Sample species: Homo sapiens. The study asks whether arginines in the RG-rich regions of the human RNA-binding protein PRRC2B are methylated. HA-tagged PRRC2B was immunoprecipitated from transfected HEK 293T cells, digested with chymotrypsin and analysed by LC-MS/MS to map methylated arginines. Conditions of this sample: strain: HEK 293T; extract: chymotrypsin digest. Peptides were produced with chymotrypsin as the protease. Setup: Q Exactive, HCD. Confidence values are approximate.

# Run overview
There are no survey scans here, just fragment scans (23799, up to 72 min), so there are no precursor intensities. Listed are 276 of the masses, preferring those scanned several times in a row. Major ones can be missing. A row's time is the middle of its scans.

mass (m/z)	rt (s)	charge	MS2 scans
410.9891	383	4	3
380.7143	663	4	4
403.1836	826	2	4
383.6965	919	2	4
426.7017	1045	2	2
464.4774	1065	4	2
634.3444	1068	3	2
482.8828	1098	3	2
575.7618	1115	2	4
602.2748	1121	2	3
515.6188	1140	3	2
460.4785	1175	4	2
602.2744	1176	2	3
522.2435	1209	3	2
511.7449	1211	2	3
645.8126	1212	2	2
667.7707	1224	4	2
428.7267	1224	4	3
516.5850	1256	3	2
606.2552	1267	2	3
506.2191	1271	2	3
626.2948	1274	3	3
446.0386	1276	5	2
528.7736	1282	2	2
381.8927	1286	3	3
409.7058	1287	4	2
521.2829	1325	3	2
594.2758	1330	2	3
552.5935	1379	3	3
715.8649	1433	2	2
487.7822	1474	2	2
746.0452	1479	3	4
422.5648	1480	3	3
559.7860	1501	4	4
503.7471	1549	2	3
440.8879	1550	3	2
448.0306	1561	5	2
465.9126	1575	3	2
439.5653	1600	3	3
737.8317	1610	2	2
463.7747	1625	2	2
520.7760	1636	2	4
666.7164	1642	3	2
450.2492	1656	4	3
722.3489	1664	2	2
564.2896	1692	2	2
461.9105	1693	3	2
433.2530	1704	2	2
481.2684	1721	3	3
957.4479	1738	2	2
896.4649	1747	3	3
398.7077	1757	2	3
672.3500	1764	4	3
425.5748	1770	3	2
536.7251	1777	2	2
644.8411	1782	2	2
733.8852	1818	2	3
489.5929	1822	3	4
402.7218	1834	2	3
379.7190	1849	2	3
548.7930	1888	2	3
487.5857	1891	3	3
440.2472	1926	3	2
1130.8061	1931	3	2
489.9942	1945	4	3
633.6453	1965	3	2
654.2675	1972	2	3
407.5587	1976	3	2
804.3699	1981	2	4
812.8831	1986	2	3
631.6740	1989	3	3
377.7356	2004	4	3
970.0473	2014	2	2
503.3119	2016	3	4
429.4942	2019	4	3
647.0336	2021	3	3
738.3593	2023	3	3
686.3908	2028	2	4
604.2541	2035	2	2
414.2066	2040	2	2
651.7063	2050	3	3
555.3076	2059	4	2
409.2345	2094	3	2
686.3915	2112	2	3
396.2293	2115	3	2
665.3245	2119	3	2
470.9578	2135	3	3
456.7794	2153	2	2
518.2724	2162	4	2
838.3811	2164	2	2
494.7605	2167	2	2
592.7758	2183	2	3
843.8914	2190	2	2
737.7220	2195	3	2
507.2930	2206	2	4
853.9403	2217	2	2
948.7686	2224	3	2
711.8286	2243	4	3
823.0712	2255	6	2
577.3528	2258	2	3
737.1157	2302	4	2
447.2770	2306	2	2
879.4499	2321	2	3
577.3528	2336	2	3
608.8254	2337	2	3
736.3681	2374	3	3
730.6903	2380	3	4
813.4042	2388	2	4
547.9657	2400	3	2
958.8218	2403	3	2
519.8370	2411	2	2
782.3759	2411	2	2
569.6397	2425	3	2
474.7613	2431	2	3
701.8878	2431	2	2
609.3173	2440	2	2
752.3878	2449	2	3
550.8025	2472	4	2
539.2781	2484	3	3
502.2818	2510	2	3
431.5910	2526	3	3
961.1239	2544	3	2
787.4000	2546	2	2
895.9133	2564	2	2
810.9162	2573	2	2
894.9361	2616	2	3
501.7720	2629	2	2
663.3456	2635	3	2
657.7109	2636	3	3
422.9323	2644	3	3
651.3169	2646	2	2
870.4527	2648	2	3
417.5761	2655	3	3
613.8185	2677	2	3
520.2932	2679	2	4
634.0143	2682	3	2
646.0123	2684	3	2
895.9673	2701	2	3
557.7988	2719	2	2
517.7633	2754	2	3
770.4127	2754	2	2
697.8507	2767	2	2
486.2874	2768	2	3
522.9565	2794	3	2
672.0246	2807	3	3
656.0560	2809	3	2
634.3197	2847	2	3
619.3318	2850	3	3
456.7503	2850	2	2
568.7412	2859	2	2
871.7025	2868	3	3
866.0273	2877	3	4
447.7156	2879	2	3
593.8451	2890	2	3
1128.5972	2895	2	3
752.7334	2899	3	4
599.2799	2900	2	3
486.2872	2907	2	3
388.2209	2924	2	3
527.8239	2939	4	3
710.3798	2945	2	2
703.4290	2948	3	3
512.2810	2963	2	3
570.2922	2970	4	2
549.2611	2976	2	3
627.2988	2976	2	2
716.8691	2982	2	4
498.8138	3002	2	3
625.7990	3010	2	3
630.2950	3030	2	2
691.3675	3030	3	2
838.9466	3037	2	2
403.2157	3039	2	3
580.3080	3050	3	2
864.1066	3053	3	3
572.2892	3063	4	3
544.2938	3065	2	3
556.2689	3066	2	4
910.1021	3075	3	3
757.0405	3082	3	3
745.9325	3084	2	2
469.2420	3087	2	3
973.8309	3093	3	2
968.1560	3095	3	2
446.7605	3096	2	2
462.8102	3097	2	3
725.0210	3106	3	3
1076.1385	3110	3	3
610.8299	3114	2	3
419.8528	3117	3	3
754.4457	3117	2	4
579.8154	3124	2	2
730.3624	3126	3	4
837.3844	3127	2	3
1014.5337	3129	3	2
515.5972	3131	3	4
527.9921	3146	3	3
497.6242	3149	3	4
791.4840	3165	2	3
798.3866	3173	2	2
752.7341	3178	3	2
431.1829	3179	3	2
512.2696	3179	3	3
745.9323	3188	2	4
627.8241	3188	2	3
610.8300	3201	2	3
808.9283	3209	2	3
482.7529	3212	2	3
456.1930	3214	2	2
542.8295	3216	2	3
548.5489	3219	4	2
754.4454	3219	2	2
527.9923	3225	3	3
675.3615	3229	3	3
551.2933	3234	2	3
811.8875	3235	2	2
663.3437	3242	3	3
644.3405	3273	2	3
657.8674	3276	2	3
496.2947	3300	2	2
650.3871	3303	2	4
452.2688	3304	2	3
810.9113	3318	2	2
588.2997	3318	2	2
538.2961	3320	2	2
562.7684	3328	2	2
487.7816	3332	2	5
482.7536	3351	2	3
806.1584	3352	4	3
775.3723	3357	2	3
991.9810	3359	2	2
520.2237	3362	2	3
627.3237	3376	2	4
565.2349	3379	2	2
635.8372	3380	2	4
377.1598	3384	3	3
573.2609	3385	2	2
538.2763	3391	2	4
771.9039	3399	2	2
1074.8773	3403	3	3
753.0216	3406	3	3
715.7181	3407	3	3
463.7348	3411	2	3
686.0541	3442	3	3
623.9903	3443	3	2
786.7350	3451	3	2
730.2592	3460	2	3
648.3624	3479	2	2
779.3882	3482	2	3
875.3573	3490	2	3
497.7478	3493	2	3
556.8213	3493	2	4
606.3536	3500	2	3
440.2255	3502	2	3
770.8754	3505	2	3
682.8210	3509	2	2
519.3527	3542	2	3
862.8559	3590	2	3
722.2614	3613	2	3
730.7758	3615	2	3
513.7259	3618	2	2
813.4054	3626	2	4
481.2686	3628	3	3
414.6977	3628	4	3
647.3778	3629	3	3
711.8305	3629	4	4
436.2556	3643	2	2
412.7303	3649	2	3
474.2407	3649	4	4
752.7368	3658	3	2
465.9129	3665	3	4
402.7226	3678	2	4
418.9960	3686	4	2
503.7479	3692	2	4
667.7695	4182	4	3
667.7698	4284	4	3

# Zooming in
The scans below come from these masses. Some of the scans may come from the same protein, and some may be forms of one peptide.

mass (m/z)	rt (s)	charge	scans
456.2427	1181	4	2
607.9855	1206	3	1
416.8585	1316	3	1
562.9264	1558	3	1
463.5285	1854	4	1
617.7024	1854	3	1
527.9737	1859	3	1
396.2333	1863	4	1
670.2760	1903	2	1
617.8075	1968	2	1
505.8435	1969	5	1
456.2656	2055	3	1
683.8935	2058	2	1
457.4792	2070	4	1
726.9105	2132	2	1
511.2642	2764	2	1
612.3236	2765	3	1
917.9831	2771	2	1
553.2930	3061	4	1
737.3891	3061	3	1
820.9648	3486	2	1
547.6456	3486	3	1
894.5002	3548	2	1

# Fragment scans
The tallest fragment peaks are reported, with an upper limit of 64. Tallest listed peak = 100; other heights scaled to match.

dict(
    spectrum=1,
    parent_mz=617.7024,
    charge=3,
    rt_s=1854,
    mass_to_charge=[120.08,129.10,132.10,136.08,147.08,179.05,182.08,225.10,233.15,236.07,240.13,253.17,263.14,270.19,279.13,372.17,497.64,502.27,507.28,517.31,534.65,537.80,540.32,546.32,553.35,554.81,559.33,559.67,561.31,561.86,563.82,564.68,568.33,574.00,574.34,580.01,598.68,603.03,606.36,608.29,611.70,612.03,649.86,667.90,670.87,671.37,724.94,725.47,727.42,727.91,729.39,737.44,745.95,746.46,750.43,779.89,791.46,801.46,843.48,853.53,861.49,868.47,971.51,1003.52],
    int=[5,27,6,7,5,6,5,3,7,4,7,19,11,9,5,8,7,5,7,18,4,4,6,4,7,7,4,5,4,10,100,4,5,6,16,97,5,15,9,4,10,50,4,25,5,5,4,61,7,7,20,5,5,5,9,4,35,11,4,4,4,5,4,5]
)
What it could be:
#1 IRKIVDQIRPDRQTL [near certain, 99%]
Protein: Probable ATP-dependent RNA helicase DDX5 (DDX5, P17844) (or a close relative)
Fragment matches:
132.10: y1
233.15: y2
253.17: b2-NH3
270.19: b2
517.31: y4
553.35: b9-NH3²⁺
554.81: y9-H2O²⁺
561.86: b9²⁺
563.82: y9²⁺
580.01: y14³⁺
611.70: p-H2O³⁺
612.03: p-NH3³⁺
667.90: b11²⁺
670.87: y11²⁺
671.37: y11²⁺ M+1
725.47: b6
729.39: y6
737.44: b12-NH3²⁺
745.95: b12²⁺
746.46: b12²⁺ M+1
791.46: y13²⁺
801.46: b13-NH3²⁺
853.53: b7
868.47: y7-NH3

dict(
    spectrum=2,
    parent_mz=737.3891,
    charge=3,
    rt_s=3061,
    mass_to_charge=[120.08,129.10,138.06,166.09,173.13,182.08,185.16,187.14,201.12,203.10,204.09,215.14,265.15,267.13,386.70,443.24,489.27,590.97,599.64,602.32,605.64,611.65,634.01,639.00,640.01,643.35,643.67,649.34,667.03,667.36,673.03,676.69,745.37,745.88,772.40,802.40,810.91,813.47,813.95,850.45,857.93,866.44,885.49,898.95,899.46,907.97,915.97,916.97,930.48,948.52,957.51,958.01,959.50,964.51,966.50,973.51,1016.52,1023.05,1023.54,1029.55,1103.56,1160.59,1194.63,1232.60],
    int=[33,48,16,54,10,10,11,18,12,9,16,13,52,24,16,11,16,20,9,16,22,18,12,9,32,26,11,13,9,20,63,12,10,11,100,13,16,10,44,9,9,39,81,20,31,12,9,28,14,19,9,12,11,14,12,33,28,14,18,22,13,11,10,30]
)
What it could be:
#1 IRLMEEIMSEKENKTIVF [near certain, 99%]
Protein: Probable ATP-dependent RNA helicase DDX5 (DDX5, P17844)
Fragment matches:
120.08: imm. F
166.09: y1
187.14: int. TI-CO
215.14: int. TI
265.15: y2
386.70: b6²⁺
443.24: b7²⁺
745.37: b12²⁺
772.40: b6
802.40: b13²⁺
857.93: b14-NH3²⁺
866.44: b14²⁺
885.49: b7
907.97: b15-H2O²⁺
916.97: b15²⁺
964.51: b16-H2O²⁺
973.51: b16²⁺
1016.52: b8
1103.56: b9
1194.63: y10
1232.60: b10

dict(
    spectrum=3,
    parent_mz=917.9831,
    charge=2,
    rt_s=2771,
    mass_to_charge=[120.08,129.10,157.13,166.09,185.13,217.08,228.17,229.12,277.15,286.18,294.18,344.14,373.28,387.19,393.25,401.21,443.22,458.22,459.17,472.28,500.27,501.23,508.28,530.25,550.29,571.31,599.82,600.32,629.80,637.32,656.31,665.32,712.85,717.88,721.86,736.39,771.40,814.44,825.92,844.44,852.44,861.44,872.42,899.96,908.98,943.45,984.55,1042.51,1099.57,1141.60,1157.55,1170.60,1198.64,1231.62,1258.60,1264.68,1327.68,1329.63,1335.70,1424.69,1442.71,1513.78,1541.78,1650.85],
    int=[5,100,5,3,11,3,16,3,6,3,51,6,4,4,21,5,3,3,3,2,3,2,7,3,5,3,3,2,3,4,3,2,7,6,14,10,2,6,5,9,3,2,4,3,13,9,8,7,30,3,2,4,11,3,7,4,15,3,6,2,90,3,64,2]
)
What it could be:
#1 IATDVASRGLDVEDVKF [near certain, 99%]
Protein: Probable ATP-dependent RNA helicase DDX5 (DDX5, P17844) (or a close relative)
Fragment matches:
120.08: imm. F
157.13: a2
166.09: y1
185.13: b2
217.08: int. TD
228.17: int. VK
229.12: int. LD
277.15: y2-NH3
286.18: b3
294.18: y2
344.14: int. DVE
387.19: int. ATDV
393.25: y3
401.21: b4
443.22: int. VEDV
459.17: int. DVED
472.28: a5
500.27: b5
508.28: y4
550.29: b11²⁺
571.31: b6
599.82: b12²⁺
637.32: y5
712.85: b14-H2O²⁺
717.88: y13²⁺
721.86: b14²⁺
736.39: y6
771.40: b15²⁺
814.44: b8
825.92: y15²⁺
852.44: y16-H2O²⁺
861.44: y16²⁺
908.98: p-H2O²⁺
984.55: b10
1099.57: b11
1198.64: b12
1327.68: b13
1335.70: y12
1424.69: b14-H2O
1442.71: b14
1513.78: a15
1541.78: b15
1650.85: y15

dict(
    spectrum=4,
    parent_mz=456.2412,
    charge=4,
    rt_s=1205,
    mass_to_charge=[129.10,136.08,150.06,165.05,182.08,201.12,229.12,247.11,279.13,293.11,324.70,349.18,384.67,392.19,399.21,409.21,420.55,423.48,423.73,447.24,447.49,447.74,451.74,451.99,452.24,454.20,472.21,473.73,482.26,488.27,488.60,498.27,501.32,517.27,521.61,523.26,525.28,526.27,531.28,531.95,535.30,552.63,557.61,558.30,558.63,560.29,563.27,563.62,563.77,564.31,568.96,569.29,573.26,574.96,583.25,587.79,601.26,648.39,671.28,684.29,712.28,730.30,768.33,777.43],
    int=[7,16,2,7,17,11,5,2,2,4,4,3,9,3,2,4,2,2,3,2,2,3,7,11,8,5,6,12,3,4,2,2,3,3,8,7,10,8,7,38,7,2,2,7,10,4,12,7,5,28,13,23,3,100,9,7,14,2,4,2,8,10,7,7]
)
What it could be:
#1 VETKRRC(cam)DELTRKM [near certain, 99%]
Protein: Probable ATP-dependent RNA helicase DDX5 (DDX5, P17844)
Fragment matches:
150.06: y1
201.12: a2
229.12: b2
324.70: y5²⁺
349.18: b8³⁺
392.19: b9³⁺
399.21: y12⁴⁺
451.74: p-H2O⁴⁺
451.99: p-NH3⁴⁺
452.24: p-NH3⁴⁺ M+1
498.27: y11³⁺
523.26: b8²⁺
531.95: y12³⁺
535.30: y4
558.30: b13³⁺
558.63: b13³⁺ M+1
574.96: y13³⁺
587.79: b9²⁺
648.39: y5
777.43: y6

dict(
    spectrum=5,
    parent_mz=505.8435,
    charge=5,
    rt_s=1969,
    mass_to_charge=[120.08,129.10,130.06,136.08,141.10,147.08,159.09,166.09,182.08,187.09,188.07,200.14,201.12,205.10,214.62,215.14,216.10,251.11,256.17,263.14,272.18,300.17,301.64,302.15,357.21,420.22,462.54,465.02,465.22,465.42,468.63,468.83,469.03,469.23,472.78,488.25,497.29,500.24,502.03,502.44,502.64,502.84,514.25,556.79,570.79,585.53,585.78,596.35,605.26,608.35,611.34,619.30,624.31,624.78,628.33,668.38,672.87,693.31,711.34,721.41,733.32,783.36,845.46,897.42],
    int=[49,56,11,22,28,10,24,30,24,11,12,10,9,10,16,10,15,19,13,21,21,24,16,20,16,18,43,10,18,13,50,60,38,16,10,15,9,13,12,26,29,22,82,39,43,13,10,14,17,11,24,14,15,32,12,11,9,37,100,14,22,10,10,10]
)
What it could be:
#1 RRDGWPAMGIHGDKSQQERDW [very likely, 90%]
Protein: Probable ATP-dependent RNA helicase DDX5 (DDX5, P17844)
Fragment matches:
159.09: imm. W
187.09: y1-H2O
205.10: y1
214.62: b3²⁺
420.22: b7²⁺
462.54: y11³⁺
502.44: p-NH3⁵⁺
502.64: p-NH3⁵⁺ M+1
502.84: p-NH3⁵⁺ M+2
514.25: b9²⁺
570.79: b10²⁺
605.26: y4
624.78: y10²⁺
693.31: y11²⁺
733.32: y5

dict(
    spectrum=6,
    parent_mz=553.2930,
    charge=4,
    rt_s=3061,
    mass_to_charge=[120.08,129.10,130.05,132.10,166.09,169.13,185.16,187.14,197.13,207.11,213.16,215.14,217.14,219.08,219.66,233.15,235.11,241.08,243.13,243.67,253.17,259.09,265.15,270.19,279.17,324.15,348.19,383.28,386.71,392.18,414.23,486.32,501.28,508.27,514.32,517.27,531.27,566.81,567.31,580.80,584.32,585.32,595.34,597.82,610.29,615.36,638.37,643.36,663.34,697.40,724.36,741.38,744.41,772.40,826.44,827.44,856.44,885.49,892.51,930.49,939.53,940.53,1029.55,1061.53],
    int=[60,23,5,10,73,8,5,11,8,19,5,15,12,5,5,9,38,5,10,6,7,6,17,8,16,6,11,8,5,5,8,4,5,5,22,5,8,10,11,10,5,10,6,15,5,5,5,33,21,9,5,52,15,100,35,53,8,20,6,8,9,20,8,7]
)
The same neutral mass as scan 2, at another charge and at about the same time. The peaks in common include scan 2's b6, b6²⁺, b7, y1 and y2.
What it could be:
#1 IRLMEEIMSEKENKTIVF [near certain, 99%]
Protein: Probable ATP-dependent RNA helicase DDX5 (DDX5, P17844)
Fragment matches:
120.08: imm. F
166.09: y1
185.16: int. IV-CO
187.14: int. TI-CO
197.13: int. TI-H2O
213.16: int. IV
215.14: int. TI
219.08: int. MS
241.08: int. EE-H2O
243.13: int. EI
253.17: b2-NH3
259.09: int. EE
265.15: y2
270.19: b2
383.28: b3
386.71: b6²⁺
486.32: a4
514.32: b4
597.82: y10²⁺
615.36: a5
643.36: b5
663.34: y11²⁺
744.41: a6
772.40: b6
885.49: b7

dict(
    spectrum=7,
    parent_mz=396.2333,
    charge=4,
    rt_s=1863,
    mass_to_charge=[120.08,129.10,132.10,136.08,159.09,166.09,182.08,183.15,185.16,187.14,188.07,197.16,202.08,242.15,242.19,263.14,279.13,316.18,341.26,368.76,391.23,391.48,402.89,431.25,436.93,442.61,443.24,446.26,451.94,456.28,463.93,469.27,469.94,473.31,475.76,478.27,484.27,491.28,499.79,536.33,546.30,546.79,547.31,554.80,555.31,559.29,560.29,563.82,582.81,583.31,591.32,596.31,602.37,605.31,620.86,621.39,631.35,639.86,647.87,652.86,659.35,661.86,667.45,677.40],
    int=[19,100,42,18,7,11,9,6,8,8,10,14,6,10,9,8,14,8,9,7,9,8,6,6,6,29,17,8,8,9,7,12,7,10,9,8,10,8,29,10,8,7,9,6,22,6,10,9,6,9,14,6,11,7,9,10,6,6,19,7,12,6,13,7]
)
Compared with scan 1, this peptide measures about 269.18 Da lighter. Recurring here: that scan's y1 and y9²⁺. Moved by the same mass: scan 1's b6 to 456.28 (b4 here).
What it could be:
#1 KIVDQIRPDRQTL [near certain, 99%]
Protein: Probable ATP-dependent RNA helicase DDX5 (DDX5, P17844) (or a close relative)
Fragment matches:
132.10: y1
242.19: b2
341.26: b3
443.24: y7²⁺
456.28: b4
484.27: b12³⁺
491.28: y8-NH3²⁺
499.79: y8²⁺
555.31: y9-NH3²⁺
563.82: y9²⁺
661.86: y11-H2O²⁺

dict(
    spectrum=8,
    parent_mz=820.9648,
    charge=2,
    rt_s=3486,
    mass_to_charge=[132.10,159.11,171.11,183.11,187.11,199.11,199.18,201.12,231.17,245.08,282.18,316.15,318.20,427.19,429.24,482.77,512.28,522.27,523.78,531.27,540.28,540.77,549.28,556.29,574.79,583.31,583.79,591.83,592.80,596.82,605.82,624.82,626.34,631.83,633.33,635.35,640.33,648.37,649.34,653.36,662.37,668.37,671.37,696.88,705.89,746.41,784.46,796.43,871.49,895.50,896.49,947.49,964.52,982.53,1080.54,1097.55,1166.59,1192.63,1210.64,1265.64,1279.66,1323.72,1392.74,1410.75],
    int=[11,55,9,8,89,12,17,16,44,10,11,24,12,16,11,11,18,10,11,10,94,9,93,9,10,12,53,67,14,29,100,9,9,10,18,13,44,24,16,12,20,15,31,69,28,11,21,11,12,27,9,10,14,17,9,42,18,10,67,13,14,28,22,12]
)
What it could be:
#1 TPNNIKQVSDLISVL [near certain, 99%]
Protein: Probable ATP-dependent RNA helicase DDX5 (DDX5, P17844)
Fragment matches:
132.10: y1
159.11: int. VS-CO
171.11: a2
183.11: int. IS-H2O
187.11: int. VS
199.11: b2
201.12: int. IS
231.17: y2
316.15: int. SDL
318.20: y3
427.19: b4
429.24: int. SDLI
482.77: b9-H2O²⁺
512.28: a5
522.27: b5-H2O
540.28: b5
540.77: b10-NH3²⁺
549.28: b10²⁺
596.82: b11-H2O²⁺
605.82: b11²⁺
653.36: b12-H2O²⁺
662.37: b12²⁺
668.37: b6
696.88: b13-H2O²⁺
705.89: b13²⁺
746.41: b14-H2O²⁺
796.43: b7
895.50: b8
964.52: b9-H2O
982.53: b9
1080.54: b10-NH3
1097.55: b10
1192.63: b11-H2O
1210.64: b11
1323.72: b12
1392.74: b13-H2O
1410.75: b13

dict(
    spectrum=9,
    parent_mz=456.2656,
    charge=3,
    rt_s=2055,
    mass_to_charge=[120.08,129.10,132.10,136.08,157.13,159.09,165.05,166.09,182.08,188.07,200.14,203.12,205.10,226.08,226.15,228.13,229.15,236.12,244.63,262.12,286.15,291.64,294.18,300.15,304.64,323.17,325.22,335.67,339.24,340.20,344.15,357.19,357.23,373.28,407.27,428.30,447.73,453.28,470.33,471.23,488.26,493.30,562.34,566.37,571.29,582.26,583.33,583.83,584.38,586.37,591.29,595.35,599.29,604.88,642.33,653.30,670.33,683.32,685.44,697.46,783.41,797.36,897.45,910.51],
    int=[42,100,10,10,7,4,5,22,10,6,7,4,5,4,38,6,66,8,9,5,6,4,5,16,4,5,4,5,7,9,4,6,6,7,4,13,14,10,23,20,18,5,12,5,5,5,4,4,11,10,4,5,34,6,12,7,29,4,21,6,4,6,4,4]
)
What it could be:
#1 REANQAINPKLL [near certain, 99%]
Protein: Probable ATP-dependent RNA helicase DDX5 (DDX5, P17844)
Fragment matches:
132.10: y1
236.12: b4²⁺
286.15: b2
291.64: b5-NH3²⁺
300.15: b5²⁺
335.67: b6²⁺
339.24: int. PKL
340.20: int. NPK
357.19: b3
373.28: y3
453.28: int. INPK
470.33: y4
471.23: b4
571.29: a5
582.26: b5-NH3
584.38: y5
599.29: b5
642.33: a6
653.30: b6-NH3
670.33: b6
697.46: y6
783.41: b7
897.45: b8

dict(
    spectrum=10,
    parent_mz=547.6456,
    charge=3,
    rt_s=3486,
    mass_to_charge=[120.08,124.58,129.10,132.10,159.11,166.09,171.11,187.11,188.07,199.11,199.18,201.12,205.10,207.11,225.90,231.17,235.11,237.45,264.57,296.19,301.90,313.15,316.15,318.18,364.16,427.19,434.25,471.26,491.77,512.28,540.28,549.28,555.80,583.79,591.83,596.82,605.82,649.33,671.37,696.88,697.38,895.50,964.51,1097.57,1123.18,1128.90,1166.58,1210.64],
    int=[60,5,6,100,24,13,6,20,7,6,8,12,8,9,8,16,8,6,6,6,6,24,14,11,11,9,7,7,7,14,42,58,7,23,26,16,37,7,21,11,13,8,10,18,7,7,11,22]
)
Same neutral mass as scan 8, in a different charge state and at about the same time. Shared peaks include that scan's b4, b5, b8, b10²⁺, b11, b11²⁺, y1 and y2.
What it could be:
#1 TPNNIKQVSDLISVL [near certain, 99%]
Protein: Probable ATP-dependent RNA helicase DDX5 (DDX5, P17844)
Fragment matches:
132.10: y1
159.11: int. VS-CO
171.11: a2
187.11: int. VS
199.11: b2
201.12: int. IS
231.17: y2
313.15: b3
316.15: int. SDL
427.19: b4
491.77: b9²⁺
512.28: a5
540.28: b5
549.28: b10²⁺
596.82: b11-H2O²⁺
605.82: b11²⁺
696.88: b13-H2O²⁺
697.38: b13-H2O²⁺ M+1
895.50: b8
1210.64: b11

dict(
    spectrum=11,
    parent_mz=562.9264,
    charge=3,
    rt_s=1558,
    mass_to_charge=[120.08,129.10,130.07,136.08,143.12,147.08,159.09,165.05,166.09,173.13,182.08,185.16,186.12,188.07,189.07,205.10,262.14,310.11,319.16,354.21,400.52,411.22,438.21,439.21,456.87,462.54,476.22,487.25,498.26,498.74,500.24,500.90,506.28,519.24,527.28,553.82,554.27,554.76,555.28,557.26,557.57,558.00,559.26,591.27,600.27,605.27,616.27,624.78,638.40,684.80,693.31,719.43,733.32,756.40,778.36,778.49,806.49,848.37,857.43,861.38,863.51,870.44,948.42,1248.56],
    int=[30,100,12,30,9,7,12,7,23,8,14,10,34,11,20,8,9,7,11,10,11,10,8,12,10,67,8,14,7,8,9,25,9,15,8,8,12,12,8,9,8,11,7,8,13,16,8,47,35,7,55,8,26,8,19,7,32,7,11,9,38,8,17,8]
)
Relative to scan 5, this peptide measures about 838.42 Da lighter. Recurring here: scan 5's y1, y4, y5, y10²⁺, y11²⁺ and y11³⁺.
What it could be:
#1 MGIHGDKSQQERDW [near certain, 99%]
Protein: Probable ATP-dependent RNA helicase DDX5 (DDX5, P17844)
Fragment matches:
159.09: imm. W
189.07: b2
205.10: y1
310.11: int. HGD
411.22: a4
438.21: int. HGDK
439.21: b4
462.54: y11³⁺
476.22: y3
500.24: y12³⁺
519.24: y13³⁺
557.26: p-NH3³⁺
605.27: y4
616.27: y10-NH3²⁺
624.78: y10²⁺
684.80: y11-NH3²⁺
693.31: y11²⁺
733.32: y5
778.36: y13²⁺
861.38: y6
948.42: y7
1248.56: y10

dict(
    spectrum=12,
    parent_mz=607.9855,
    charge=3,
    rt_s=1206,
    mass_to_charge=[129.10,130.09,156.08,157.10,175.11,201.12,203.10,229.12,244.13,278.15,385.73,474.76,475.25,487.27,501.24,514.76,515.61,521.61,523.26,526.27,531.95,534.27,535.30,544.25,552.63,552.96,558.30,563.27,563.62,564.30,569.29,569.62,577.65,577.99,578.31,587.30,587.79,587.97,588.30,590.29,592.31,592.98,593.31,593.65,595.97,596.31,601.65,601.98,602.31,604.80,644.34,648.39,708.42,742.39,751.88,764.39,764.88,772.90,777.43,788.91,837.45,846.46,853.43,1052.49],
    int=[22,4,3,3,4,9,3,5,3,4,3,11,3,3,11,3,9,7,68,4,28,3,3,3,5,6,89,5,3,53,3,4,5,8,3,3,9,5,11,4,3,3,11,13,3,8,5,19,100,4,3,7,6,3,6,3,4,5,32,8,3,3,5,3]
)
Same neutral mass as scan 4, in a different charge state and at about the same time. Recurring here: that scan's b2, b8²⁺, b9²⁺, y4, y5, y6 and y12³⁺.
What it could be:
#1 VETKRRC(cam)DELTRKM [near certain, 99%]
Protein: Probable ATP-dependent RNA helicase DDX5 (DDX5, P17844)
Fragment matches:
201.12: a2
229.12: b2
278.15: y2
385.73: b6²⁺
514.76: b8-NH3²⁺
523.26: b8²⁺
531.95: y12³⁺
535.30: y4
587.79: b9²⁺
601.98: p-H2O³⁺
602.31: p-NH3³⁺
604.80: y9²⁺
648.39: y5
764.39: b12-NH3²⁺
772.90: b12²⁺
777.43: y6
788.91: y12-NH3²⁺
853.43: y13-NH3²⁺
1052.49: y8

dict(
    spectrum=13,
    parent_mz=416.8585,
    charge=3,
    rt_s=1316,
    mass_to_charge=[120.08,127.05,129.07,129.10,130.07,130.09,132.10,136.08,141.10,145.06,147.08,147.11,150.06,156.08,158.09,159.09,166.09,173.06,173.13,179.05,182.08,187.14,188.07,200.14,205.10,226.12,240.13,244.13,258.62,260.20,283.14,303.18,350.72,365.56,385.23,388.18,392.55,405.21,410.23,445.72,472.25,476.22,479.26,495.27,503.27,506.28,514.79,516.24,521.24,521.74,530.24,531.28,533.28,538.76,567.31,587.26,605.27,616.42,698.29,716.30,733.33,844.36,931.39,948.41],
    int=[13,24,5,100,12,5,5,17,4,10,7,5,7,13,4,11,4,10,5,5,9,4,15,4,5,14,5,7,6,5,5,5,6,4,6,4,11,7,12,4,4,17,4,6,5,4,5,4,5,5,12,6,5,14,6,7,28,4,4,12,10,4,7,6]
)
Compared with scan 11, this peptide measures about 438.20 Da lighter. Shared peaks include scan 11's y1, y3, y4, y5 and y7.
What it could be:
#1 GDKSQQERDW [near certain, 99%]
Protein: Probable ATP-dependent RNA helicase DDX5 (DDX5, P17844)
Fragment matches:
145.06: a2
159.09: imm. W
173.06: b2
205.10: y1
258.62: b5²⁺
283.14: b3-H2O
388.18: b4
472.25: int. KSQQ
476.22: y3
516.24: b5
530.24: y8-NH3²⁺
538.76: y8²⁺
587.26: y4-H2O
605.27: y4
716.30: y5-NH3
733.33: y5
844.36: y6-NH3
931.39: y7-NH3
948.41: y7

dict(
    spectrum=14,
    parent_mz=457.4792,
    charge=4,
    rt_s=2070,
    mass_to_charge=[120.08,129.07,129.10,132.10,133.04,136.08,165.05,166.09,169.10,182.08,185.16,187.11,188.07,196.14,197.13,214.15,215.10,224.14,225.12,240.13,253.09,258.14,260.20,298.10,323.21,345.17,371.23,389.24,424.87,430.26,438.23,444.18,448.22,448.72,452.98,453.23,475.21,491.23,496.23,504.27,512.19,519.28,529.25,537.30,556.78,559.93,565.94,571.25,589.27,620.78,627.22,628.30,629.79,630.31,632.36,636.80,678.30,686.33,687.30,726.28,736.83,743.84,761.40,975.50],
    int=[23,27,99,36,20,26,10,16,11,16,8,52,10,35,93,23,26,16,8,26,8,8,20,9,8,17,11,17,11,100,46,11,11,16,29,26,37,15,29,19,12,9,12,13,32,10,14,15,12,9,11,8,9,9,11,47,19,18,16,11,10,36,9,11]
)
What it could be:
#1 QIVDVC(cam)HDVEKDEKL [near certain, 99%]
Protein: Probable ATP-dependent RNA helicase DDX5 (DDX5, P17844)
Fragment matches:
132.10: y1
133.04: imm. C(cam)
214.15: a2
224.14: b2-H2O
225.12: b2-NH3
260.20: y2
323.21: b3-H2O
371.23: y3-H2O
389.24: y3
424.87: y10³⁺
438.23: b4-H2O
452.98: p-H2O⁴⁺
453.23: p-NH3⁴⁺
475.21: b8-H2O²⁺
496.23: y12³⁺
504.27: y4
512.19: int. DVC(cam)H
529.25: y13³⁺
537.30: b5-H2O
556.78: y9²⁺
565.94: b14³⁺
589.27: b10-H2O²⁺
632.36: y5
636.80: y10²⁺
686.33: y11²⁺
743.84: y12²⁺
761.40: y6
975.50: y8

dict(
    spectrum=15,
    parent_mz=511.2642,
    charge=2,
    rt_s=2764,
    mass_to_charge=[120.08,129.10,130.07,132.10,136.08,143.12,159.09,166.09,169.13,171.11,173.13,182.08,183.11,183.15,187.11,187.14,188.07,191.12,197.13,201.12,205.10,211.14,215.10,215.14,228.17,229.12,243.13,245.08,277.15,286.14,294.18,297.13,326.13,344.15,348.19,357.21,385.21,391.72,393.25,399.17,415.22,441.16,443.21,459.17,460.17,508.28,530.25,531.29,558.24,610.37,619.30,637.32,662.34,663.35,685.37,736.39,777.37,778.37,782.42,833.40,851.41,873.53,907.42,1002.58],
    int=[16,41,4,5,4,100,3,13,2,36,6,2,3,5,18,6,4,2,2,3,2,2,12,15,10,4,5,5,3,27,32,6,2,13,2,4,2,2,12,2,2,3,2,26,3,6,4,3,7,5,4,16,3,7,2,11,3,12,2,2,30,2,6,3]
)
Against scan 3, the neutral mass is about 813.44 Da lighter. The peaks in common include that scan's y1, y2, y3, y4, y5 and y6. Shifted by that mass: that scan's b10 to 171.11 (b2 here), b11 to 286.14 (b3 here), b12 to 385.21 (b4 here).
What it could be:
#1 GLDVEDVKF [near certain, 99%]
Protein: Probable ATP-dependent RNA helicase DDX5 (DDX5, P17844) (or a close relative)
Fragment matches:
120.08: imm. F
143.12: a2
166.09: y1
171.11: b2
187.11: int. DV-CO
201.12: int. LD-CO
215.10: int. DV
228.17: int. VK
229.12: int. LD
245.08: int. ED
277.15: y2-NH3
286.14: b3
294.18: y2
326.13: int. DVE-H2O
344.15: int. DVE
357.21: a4
385.21: b4
393.25: y3
443.21: int. VEDV
459.17: int. DVED
508.28: y4
619.30: y5-H2O
637.32: y5
736.39: y6
833.40: y7-H2O
851.41: y7

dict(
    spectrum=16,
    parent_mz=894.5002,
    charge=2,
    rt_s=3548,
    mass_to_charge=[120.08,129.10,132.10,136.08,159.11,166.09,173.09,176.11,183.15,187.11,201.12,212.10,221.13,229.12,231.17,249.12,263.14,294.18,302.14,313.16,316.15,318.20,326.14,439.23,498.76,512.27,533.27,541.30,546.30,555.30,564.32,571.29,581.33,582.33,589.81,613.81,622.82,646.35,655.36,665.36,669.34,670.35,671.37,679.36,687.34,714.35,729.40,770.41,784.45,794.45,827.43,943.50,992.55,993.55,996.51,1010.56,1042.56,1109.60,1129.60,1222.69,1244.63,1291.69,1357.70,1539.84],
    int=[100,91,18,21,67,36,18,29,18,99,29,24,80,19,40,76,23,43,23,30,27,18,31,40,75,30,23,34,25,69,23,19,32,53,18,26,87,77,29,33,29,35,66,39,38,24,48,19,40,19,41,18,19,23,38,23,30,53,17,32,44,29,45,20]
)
Relative to scan 8, this peptide measures about 147.07 Da heavier. Recurring here: scan 8's y1, y2 and y3. Moved by the same mass: scan 8's b5 to 687.34 (b6 here), b7 to 943.50 (b8 here), b8 to 1042.56 (b9 here), b9 to 1129.60 (b10 here), b10 to 1244.63 (b11 here).
What it could be:
#1 FTPNNIKQVSDLISVL [near certain, 99%]
Protein: Probable ATP-dependent RNA helicase DDX5 (DDX5, P17844)
Fragment matches:
120.08: imm. F
132.10: y1
221.13: a2
231.17: y2
249.12: b2
302.14: int. VSD
316.15: int. SDL
318.20: y3
326.14: int. PNN
439.23: int. PNNI
613.81: b11-H2O²⁺
622.82: b11²⁺
669.34: b6-H2O
670.35: b12-H2O²⁺
679.36: b12²⁺
687.34: b6
770.41: b14-H2O²⁺
943.50: b8
1042.56: b9
1129.60: b10
1244.63: b11
1357.70: b12

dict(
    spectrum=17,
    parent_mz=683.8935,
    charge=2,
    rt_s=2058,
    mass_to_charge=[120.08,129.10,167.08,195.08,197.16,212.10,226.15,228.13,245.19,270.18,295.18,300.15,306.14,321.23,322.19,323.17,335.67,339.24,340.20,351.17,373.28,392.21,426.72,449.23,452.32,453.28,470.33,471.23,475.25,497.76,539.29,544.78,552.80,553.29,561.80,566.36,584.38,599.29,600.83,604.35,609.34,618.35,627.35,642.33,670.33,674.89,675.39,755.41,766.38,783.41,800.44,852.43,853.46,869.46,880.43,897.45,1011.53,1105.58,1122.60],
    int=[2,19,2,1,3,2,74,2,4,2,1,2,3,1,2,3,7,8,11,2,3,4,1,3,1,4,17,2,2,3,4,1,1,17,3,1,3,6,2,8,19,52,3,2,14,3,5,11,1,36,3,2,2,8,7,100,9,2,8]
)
The same neutral mass as scan 9, at another charge and at about the same time. The peaks in common include that scan's b5, b6, b6²⁺, b7, b8, y3, y4 and y5.
What it could be:
#1 REANQAINPKLL [near certain, 99%]
Protein: Probable ATP-dependent RNA helicase DDX5 (DDX5, P17844)
Fragment matches:
212.10: int. NP
226.15: int. PK
228.13: int. IN
245.19: y2
335.67: b6²⁺
339.24: int. PKL
340.20: int. NPK
373.28: y3
392.21: b7²⁺
449.23: b8²⁺
452.32: y4-H2O
453.28: int. INPK
470.33: y4
471.23: b4
497.76: b9²⁺
552.80: b10-H2O²⁺
553.29: b10-NH3²⁺
561.80: b10²⁺
584.38: y5
599.29: b5
609.34: b11-H2O²⁺
618.35: b11²⁺
642.33: a6
670.33: b6
674.89: p-H2O²⁺
675.39: p-NH3²⁺
755.41: a7
766.38: b7-NH3
783.41: b7
869.46: a8
880.43: b8-NH3
897.45: b8
1105.58: b10-NH3
1122.60: b10

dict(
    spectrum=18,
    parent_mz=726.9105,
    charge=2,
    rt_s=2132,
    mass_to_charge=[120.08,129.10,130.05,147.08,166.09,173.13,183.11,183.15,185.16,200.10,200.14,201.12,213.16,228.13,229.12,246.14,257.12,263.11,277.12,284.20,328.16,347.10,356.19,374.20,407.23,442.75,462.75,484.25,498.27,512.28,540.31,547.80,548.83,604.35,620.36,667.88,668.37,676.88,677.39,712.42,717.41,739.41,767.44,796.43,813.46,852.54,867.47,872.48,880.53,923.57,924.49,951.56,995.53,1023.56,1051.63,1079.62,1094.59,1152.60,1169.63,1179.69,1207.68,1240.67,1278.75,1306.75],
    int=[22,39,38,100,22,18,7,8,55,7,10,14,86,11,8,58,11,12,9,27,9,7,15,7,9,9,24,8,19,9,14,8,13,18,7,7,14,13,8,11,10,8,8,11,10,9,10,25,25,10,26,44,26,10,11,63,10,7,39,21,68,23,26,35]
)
What it could be:
#1 VLAPTRELAQQVQ [near certain, 99%]
Protein: Probable ATP-dependent RNA helicase DDX5 (DDX5, P17844) (or a close relative)
Fragment matches:
130.05: y1-NH3
147.08: y1
185.16: a2
200.10: int. AQ
213.16: b2
228.13: y2-H2O
229.12: y2-NH3
246.14: y2
257.12: int. QQ
284.20: b3
328.16: int. AQQ
356.19: y3-H2O
374.20: y3
484.25: y4-H2O
540.31: b10²⁺
604.35: b11²⁺
668.37: y12-H2O²⁺
767.44: b7
880.53: b8
923.57: a9
951.56: b9
1051.63: a10
1079.62: b10
1152.60: y10-NH3
1169.63: y10
1179.69: a11
1207.68: b11
1240.67: y11
1278.75: a12
1306.75: b12

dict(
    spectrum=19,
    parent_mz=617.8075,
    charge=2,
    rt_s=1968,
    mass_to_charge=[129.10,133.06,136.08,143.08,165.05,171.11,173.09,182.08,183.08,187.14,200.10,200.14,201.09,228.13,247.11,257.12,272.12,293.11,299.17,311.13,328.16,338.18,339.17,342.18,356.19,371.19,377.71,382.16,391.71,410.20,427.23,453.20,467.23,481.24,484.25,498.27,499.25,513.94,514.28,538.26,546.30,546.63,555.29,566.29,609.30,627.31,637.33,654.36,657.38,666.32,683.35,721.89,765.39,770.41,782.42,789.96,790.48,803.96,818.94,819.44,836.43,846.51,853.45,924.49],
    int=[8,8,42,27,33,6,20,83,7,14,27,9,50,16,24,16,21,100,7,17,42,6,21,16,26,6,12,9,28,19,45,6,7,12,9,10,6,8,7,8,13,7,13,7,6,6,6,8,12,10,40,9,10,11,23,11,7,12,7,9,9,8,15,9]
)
What it could be:
#1 AQQVQQVAAEY [near certain, 99%]
Protein: Probable ATP-dependent RNA helicase DDX5 (DDX5, P17844)
Fragment matches:
136.08: imm. Y
143.08: int. AA
171.11: int. VA
173.09: int. AE-CO
182.08: y1
183.08: b2-NH3
200.10: b2
200.14: int. QV-CO
201.09: int. AE
228.13: int. QV
257.12: int. QQ
272.12: int. AAE
293.11: y2-H2O
299.17: int. QVA
311.13: y2
328.16: b3
356.19: int. QQV
371.19: int. VAAE
382.16: y3
410.20: b4-NH3
427.23: b4
453.20: y4
484.25: int. QQVQ
538.26: b5-NH3
555.29: b5
609.30: p-NH3²⁺
666.32: b6-NH3
683.35: b6
765.39: b7-NH3
782.42: b7
836.43: b8-NH3
853.45: b8
924.49: b9

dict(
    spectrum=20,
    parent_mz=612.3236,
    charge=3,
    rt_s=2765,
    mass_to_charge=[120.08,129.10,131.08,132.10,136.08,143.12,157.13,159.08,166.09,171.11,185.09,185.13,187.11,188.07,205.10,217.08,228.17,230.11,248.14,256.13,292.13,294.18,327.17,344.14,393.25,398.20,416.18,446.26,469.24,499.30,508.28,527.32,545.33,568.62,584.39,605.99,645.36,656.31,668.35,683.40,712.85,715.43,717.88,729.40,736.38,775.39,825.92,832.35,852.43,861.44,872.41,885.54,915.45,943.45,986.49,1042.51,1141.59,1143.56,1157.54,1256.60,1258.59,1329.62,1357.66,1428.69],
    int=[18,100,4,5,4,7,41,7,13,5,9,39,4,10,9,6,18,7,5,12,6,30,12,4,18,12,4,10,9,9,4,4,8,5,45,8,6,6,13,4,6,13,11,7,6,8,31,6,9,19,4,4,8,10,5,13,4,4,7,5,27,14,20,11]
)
Same neutral mass as scan 3, at another charge and at about the same time. Shared peaks include scan 3's y1, y2, y3, y4, y6, y13²⁺, y15²⁺ and y16²⁺.
What it could be:
#1 IATDVASRGLDVEDVKF [near certain, 99%]
Protein: Probable ATP-dependent RNA helicase DDX5 (DDX5, P17844) (or a close relative)
Fragment matches:
120.08: imm. F
157.13: a2
166.09: y1
185.13: b2
294.18: y2
344.14: int. DVE
393.25: y3
508.28: y4
668.35: y12²⁺
712.85: b14-H2O²⁺
717.88: y13²⁺
736.38: y6
775.39: y14²⁺
825.92: y15²⁺
852.43: y16-H2O²⁺
861.44: y16²⁺

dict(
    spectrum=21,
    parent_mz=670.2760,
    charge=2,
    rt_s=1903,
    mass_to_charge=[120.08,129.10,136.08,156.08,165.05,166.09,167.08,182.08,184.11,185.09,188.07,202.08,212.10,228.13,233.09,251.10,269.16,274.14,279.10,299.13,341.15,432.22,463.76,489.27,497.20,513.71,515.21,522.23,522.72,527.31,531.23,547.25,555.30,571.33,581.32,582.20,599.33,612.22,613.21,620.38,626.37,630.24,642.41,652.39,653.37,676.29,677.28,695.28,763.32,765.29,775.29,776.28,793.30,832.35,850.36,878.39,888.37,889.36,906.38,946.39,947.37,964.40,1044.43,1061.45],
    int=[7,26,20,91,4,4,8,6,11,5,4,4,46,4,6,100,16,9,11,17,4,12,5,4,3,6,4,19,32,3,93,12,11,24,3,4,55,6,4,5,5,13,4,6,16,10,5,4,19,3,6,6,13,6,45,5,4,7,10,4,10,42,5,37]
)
What it could be:
#1 DYPNSSEDYIH [near certain, 99%]
Protein: Probable ATP-dependent RNA helicase DDX5 (DDX5, P17844)
Fragment matches:
136.08: imm. Y
156.08: y1
184.11: int. PN-CO
202.08: int. NS
212.10: int. PN
251.10: a2
269.16: y2
279.10: b2
299.13: int. PNS
432.22: y3
522.23: y9-H2O²⁺
522.72: y9-NH3²⁺
531.23: y9²⁺
547.25: y4
630.24: int. PNSSED
676.29: y5
763.32: y6
775.29: b7-H2O
776.28: b7-NH3
793.30: b7
832.35: y7-H2O
850.36: y7
946.39: y8-H2O
947.37: y8-NH3
964.40: y8
1044.43: y9-NH3
1061.45: y9

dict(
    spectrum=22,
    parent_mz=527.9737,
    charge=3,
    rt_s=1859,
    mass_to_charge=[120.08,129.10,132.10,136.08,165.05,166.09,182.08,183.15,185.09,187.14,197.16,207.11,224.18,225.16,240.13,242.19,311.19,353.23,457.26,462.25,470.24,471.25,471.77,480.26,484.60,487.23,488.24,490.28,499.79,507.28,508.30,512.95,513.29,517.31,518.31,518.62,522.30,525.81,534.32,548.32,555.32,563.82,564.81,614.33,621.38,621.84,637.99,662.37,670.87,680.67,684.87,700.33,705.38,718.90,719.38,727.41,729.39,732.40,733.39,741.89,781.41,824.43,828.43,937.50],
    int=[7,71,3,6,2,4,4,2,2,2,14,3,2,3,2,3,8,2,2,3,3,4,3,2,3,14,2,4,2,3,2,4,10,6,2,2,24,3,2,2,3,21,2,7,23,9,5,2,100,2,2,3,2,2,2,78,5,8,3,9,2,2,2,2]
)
The same neutral mass as scan 7, in a different charge state and at about the same time. Shared peaks include that scan's b2, y1, y8²⁺ and y9²⁺.
What it could be:
#1 KIVDQIRPDRQTL [near certain, 99%]
Protein: Probable ATP-dependent RNA helicase DDX5 (DDX5, P17844) (or a close relative)
Fragment matches:
132.10: y1
224.18: b2-H2O
225.16: b2-NH3
242.19: b2
499.79: y8²⁺
517.31: y4
522.30: p-NH3³⁺
563.82: y9²⁺
614.33: y5-H2O
670.87: y11²⁺
718.90: y12-NH3²⁺
727.41: y12²⁺
729.39: y6

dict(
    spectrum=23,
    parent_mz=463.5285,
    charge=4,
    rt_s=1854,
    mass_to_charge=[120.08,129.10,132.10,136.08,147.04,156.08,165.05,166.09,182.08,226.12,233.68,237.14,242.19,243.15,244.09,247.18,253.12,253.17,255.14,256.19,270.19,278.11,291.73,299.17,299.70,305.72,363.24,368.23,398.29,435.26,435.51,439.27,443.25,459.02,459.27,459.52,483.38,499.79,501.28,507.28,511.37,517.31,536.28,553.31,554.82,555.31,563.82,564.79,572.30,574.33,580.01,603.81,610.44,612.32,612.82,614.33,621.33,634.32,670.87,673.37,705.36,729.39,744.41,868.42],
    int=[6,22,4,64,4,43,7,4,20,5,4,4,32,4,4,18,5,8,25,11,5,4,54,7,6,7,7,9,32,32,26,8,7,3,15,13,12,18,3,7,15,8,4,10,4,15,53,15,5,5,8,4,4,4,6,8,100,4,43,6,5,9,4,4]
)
Same neutral mass as scan 1, at another charge and at about the same time. Recurring here: that scan's b2, y1, y4, y6, y9²⁺, y11²⁺ and y14³⁺.
What it could be:
#1 IRKIVDQIRPDRQTL [near certain, 99%]
Protein: Probable ATP-dependent RNA helicase DDX5 (DDX5, P17844) (or a close relative)
Fragment matches:
132.10: y1
244.09: int. DQ
247.18: b4-H2O²⁺
253.17: b2-NH3
256.19: b4²⁺
270.19: b2
305.72: b5²⁺
363.24: b6²⁺
398.29: b3
435.26: y14⁴⁺
435.51: y14⁴⁺ M+1
443.25: y7²⁺
459.02: p-H2O⁴⁺
459.27: p-NH3⁴⁺
459.52: p-NH3⁴⁺ M+1
483.38: a4
499.79: y8²⁺
511.37: b4
517.31: y4
554.82: y9-H2O²⁺
555.31: y9-NH3²⁺
563.82: y9²⁺
580.01: y14³⁺
610.44: b5
612.32: y10-H2O²⁺
612.82: y10-NH3²⁺
614.33: y5-H2O
621.33: y10²⁺
670.87: y11²⁺
729.39: y6

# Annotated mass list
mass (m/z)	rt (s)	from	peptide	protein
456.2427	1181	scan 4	VETKRRC(cam)DELTRKM	DDX5
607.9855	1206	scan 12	VETKRRC(cam)DELTRKM	DDX5
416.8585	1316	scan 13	GDKSQQERDW	DDX5
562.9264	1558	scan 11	MGIHGDKSQQERDW	DDX5
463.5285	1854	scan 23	IRKIVDQIRPDRQTL	DDX5 (or a close relative)
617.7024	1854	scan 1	IRKIVDQIRPDRQTL	DDX5 (or a close relative)
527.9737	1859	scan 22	KIVDQIRPDRQTL	DDX5 (or a close relative)
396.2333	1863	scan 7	KIVDQIRPDRQTL	DDX5 (or a close relative)
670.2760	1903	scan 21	DYPNSSEDYIH	DDX5
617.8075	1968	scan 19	AQQVQQVAAEY	DDX5
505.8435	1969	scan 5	RRDGWPAMGIHGDKSQQERDW	DDX5
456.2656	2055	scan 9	REANQAINPKLL	DDX5
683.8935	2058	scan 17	REANQAINPKLL	DDX5
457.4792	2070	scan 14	QIVDVC(cam)HDVEKDEKL	DDX5
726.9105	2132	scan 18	VLAPTRELAQQVQ	DDX5 (or a close relative)
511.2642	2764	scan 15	GLDVEDVKF	DDX5 (or a close relative)
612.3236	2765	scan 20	IATDVASRGLDVEDVKF	DDX5 (or a close relative)
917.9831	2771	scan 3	IATDVASRGLDVEDVKF	DDX5 (or a close relative)
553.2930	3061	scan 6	IRLMEEIMSEKENKTIVF	DDX5
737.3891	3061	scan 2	IRLMEEIMSEKENKTIVF	DDX5
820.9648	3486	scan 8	TPNNIKQVSDLISVL	DDX5
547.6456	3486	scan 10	TPNNIKQVSDLISVL	DDX5
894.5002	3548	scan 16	FTPNNIKQVSDLISVL	DDX5

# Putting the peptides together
- Scans 1, 2, 3, 4, 5, 6, 7, 8, 9, 10, 11, 12, 13, 14, 15, 16, 17, 18, 19, 20, 21, 22 and 23: 16 peptides of Probable ATP-dependent RNA helicase DDX5 (DDX5, P17844). These scans cover residues 172-190, 262-276, 315-382, 396-412, 417-427 and 445-472 of its 614 residues. 5 of the peptides could also come from a close relative.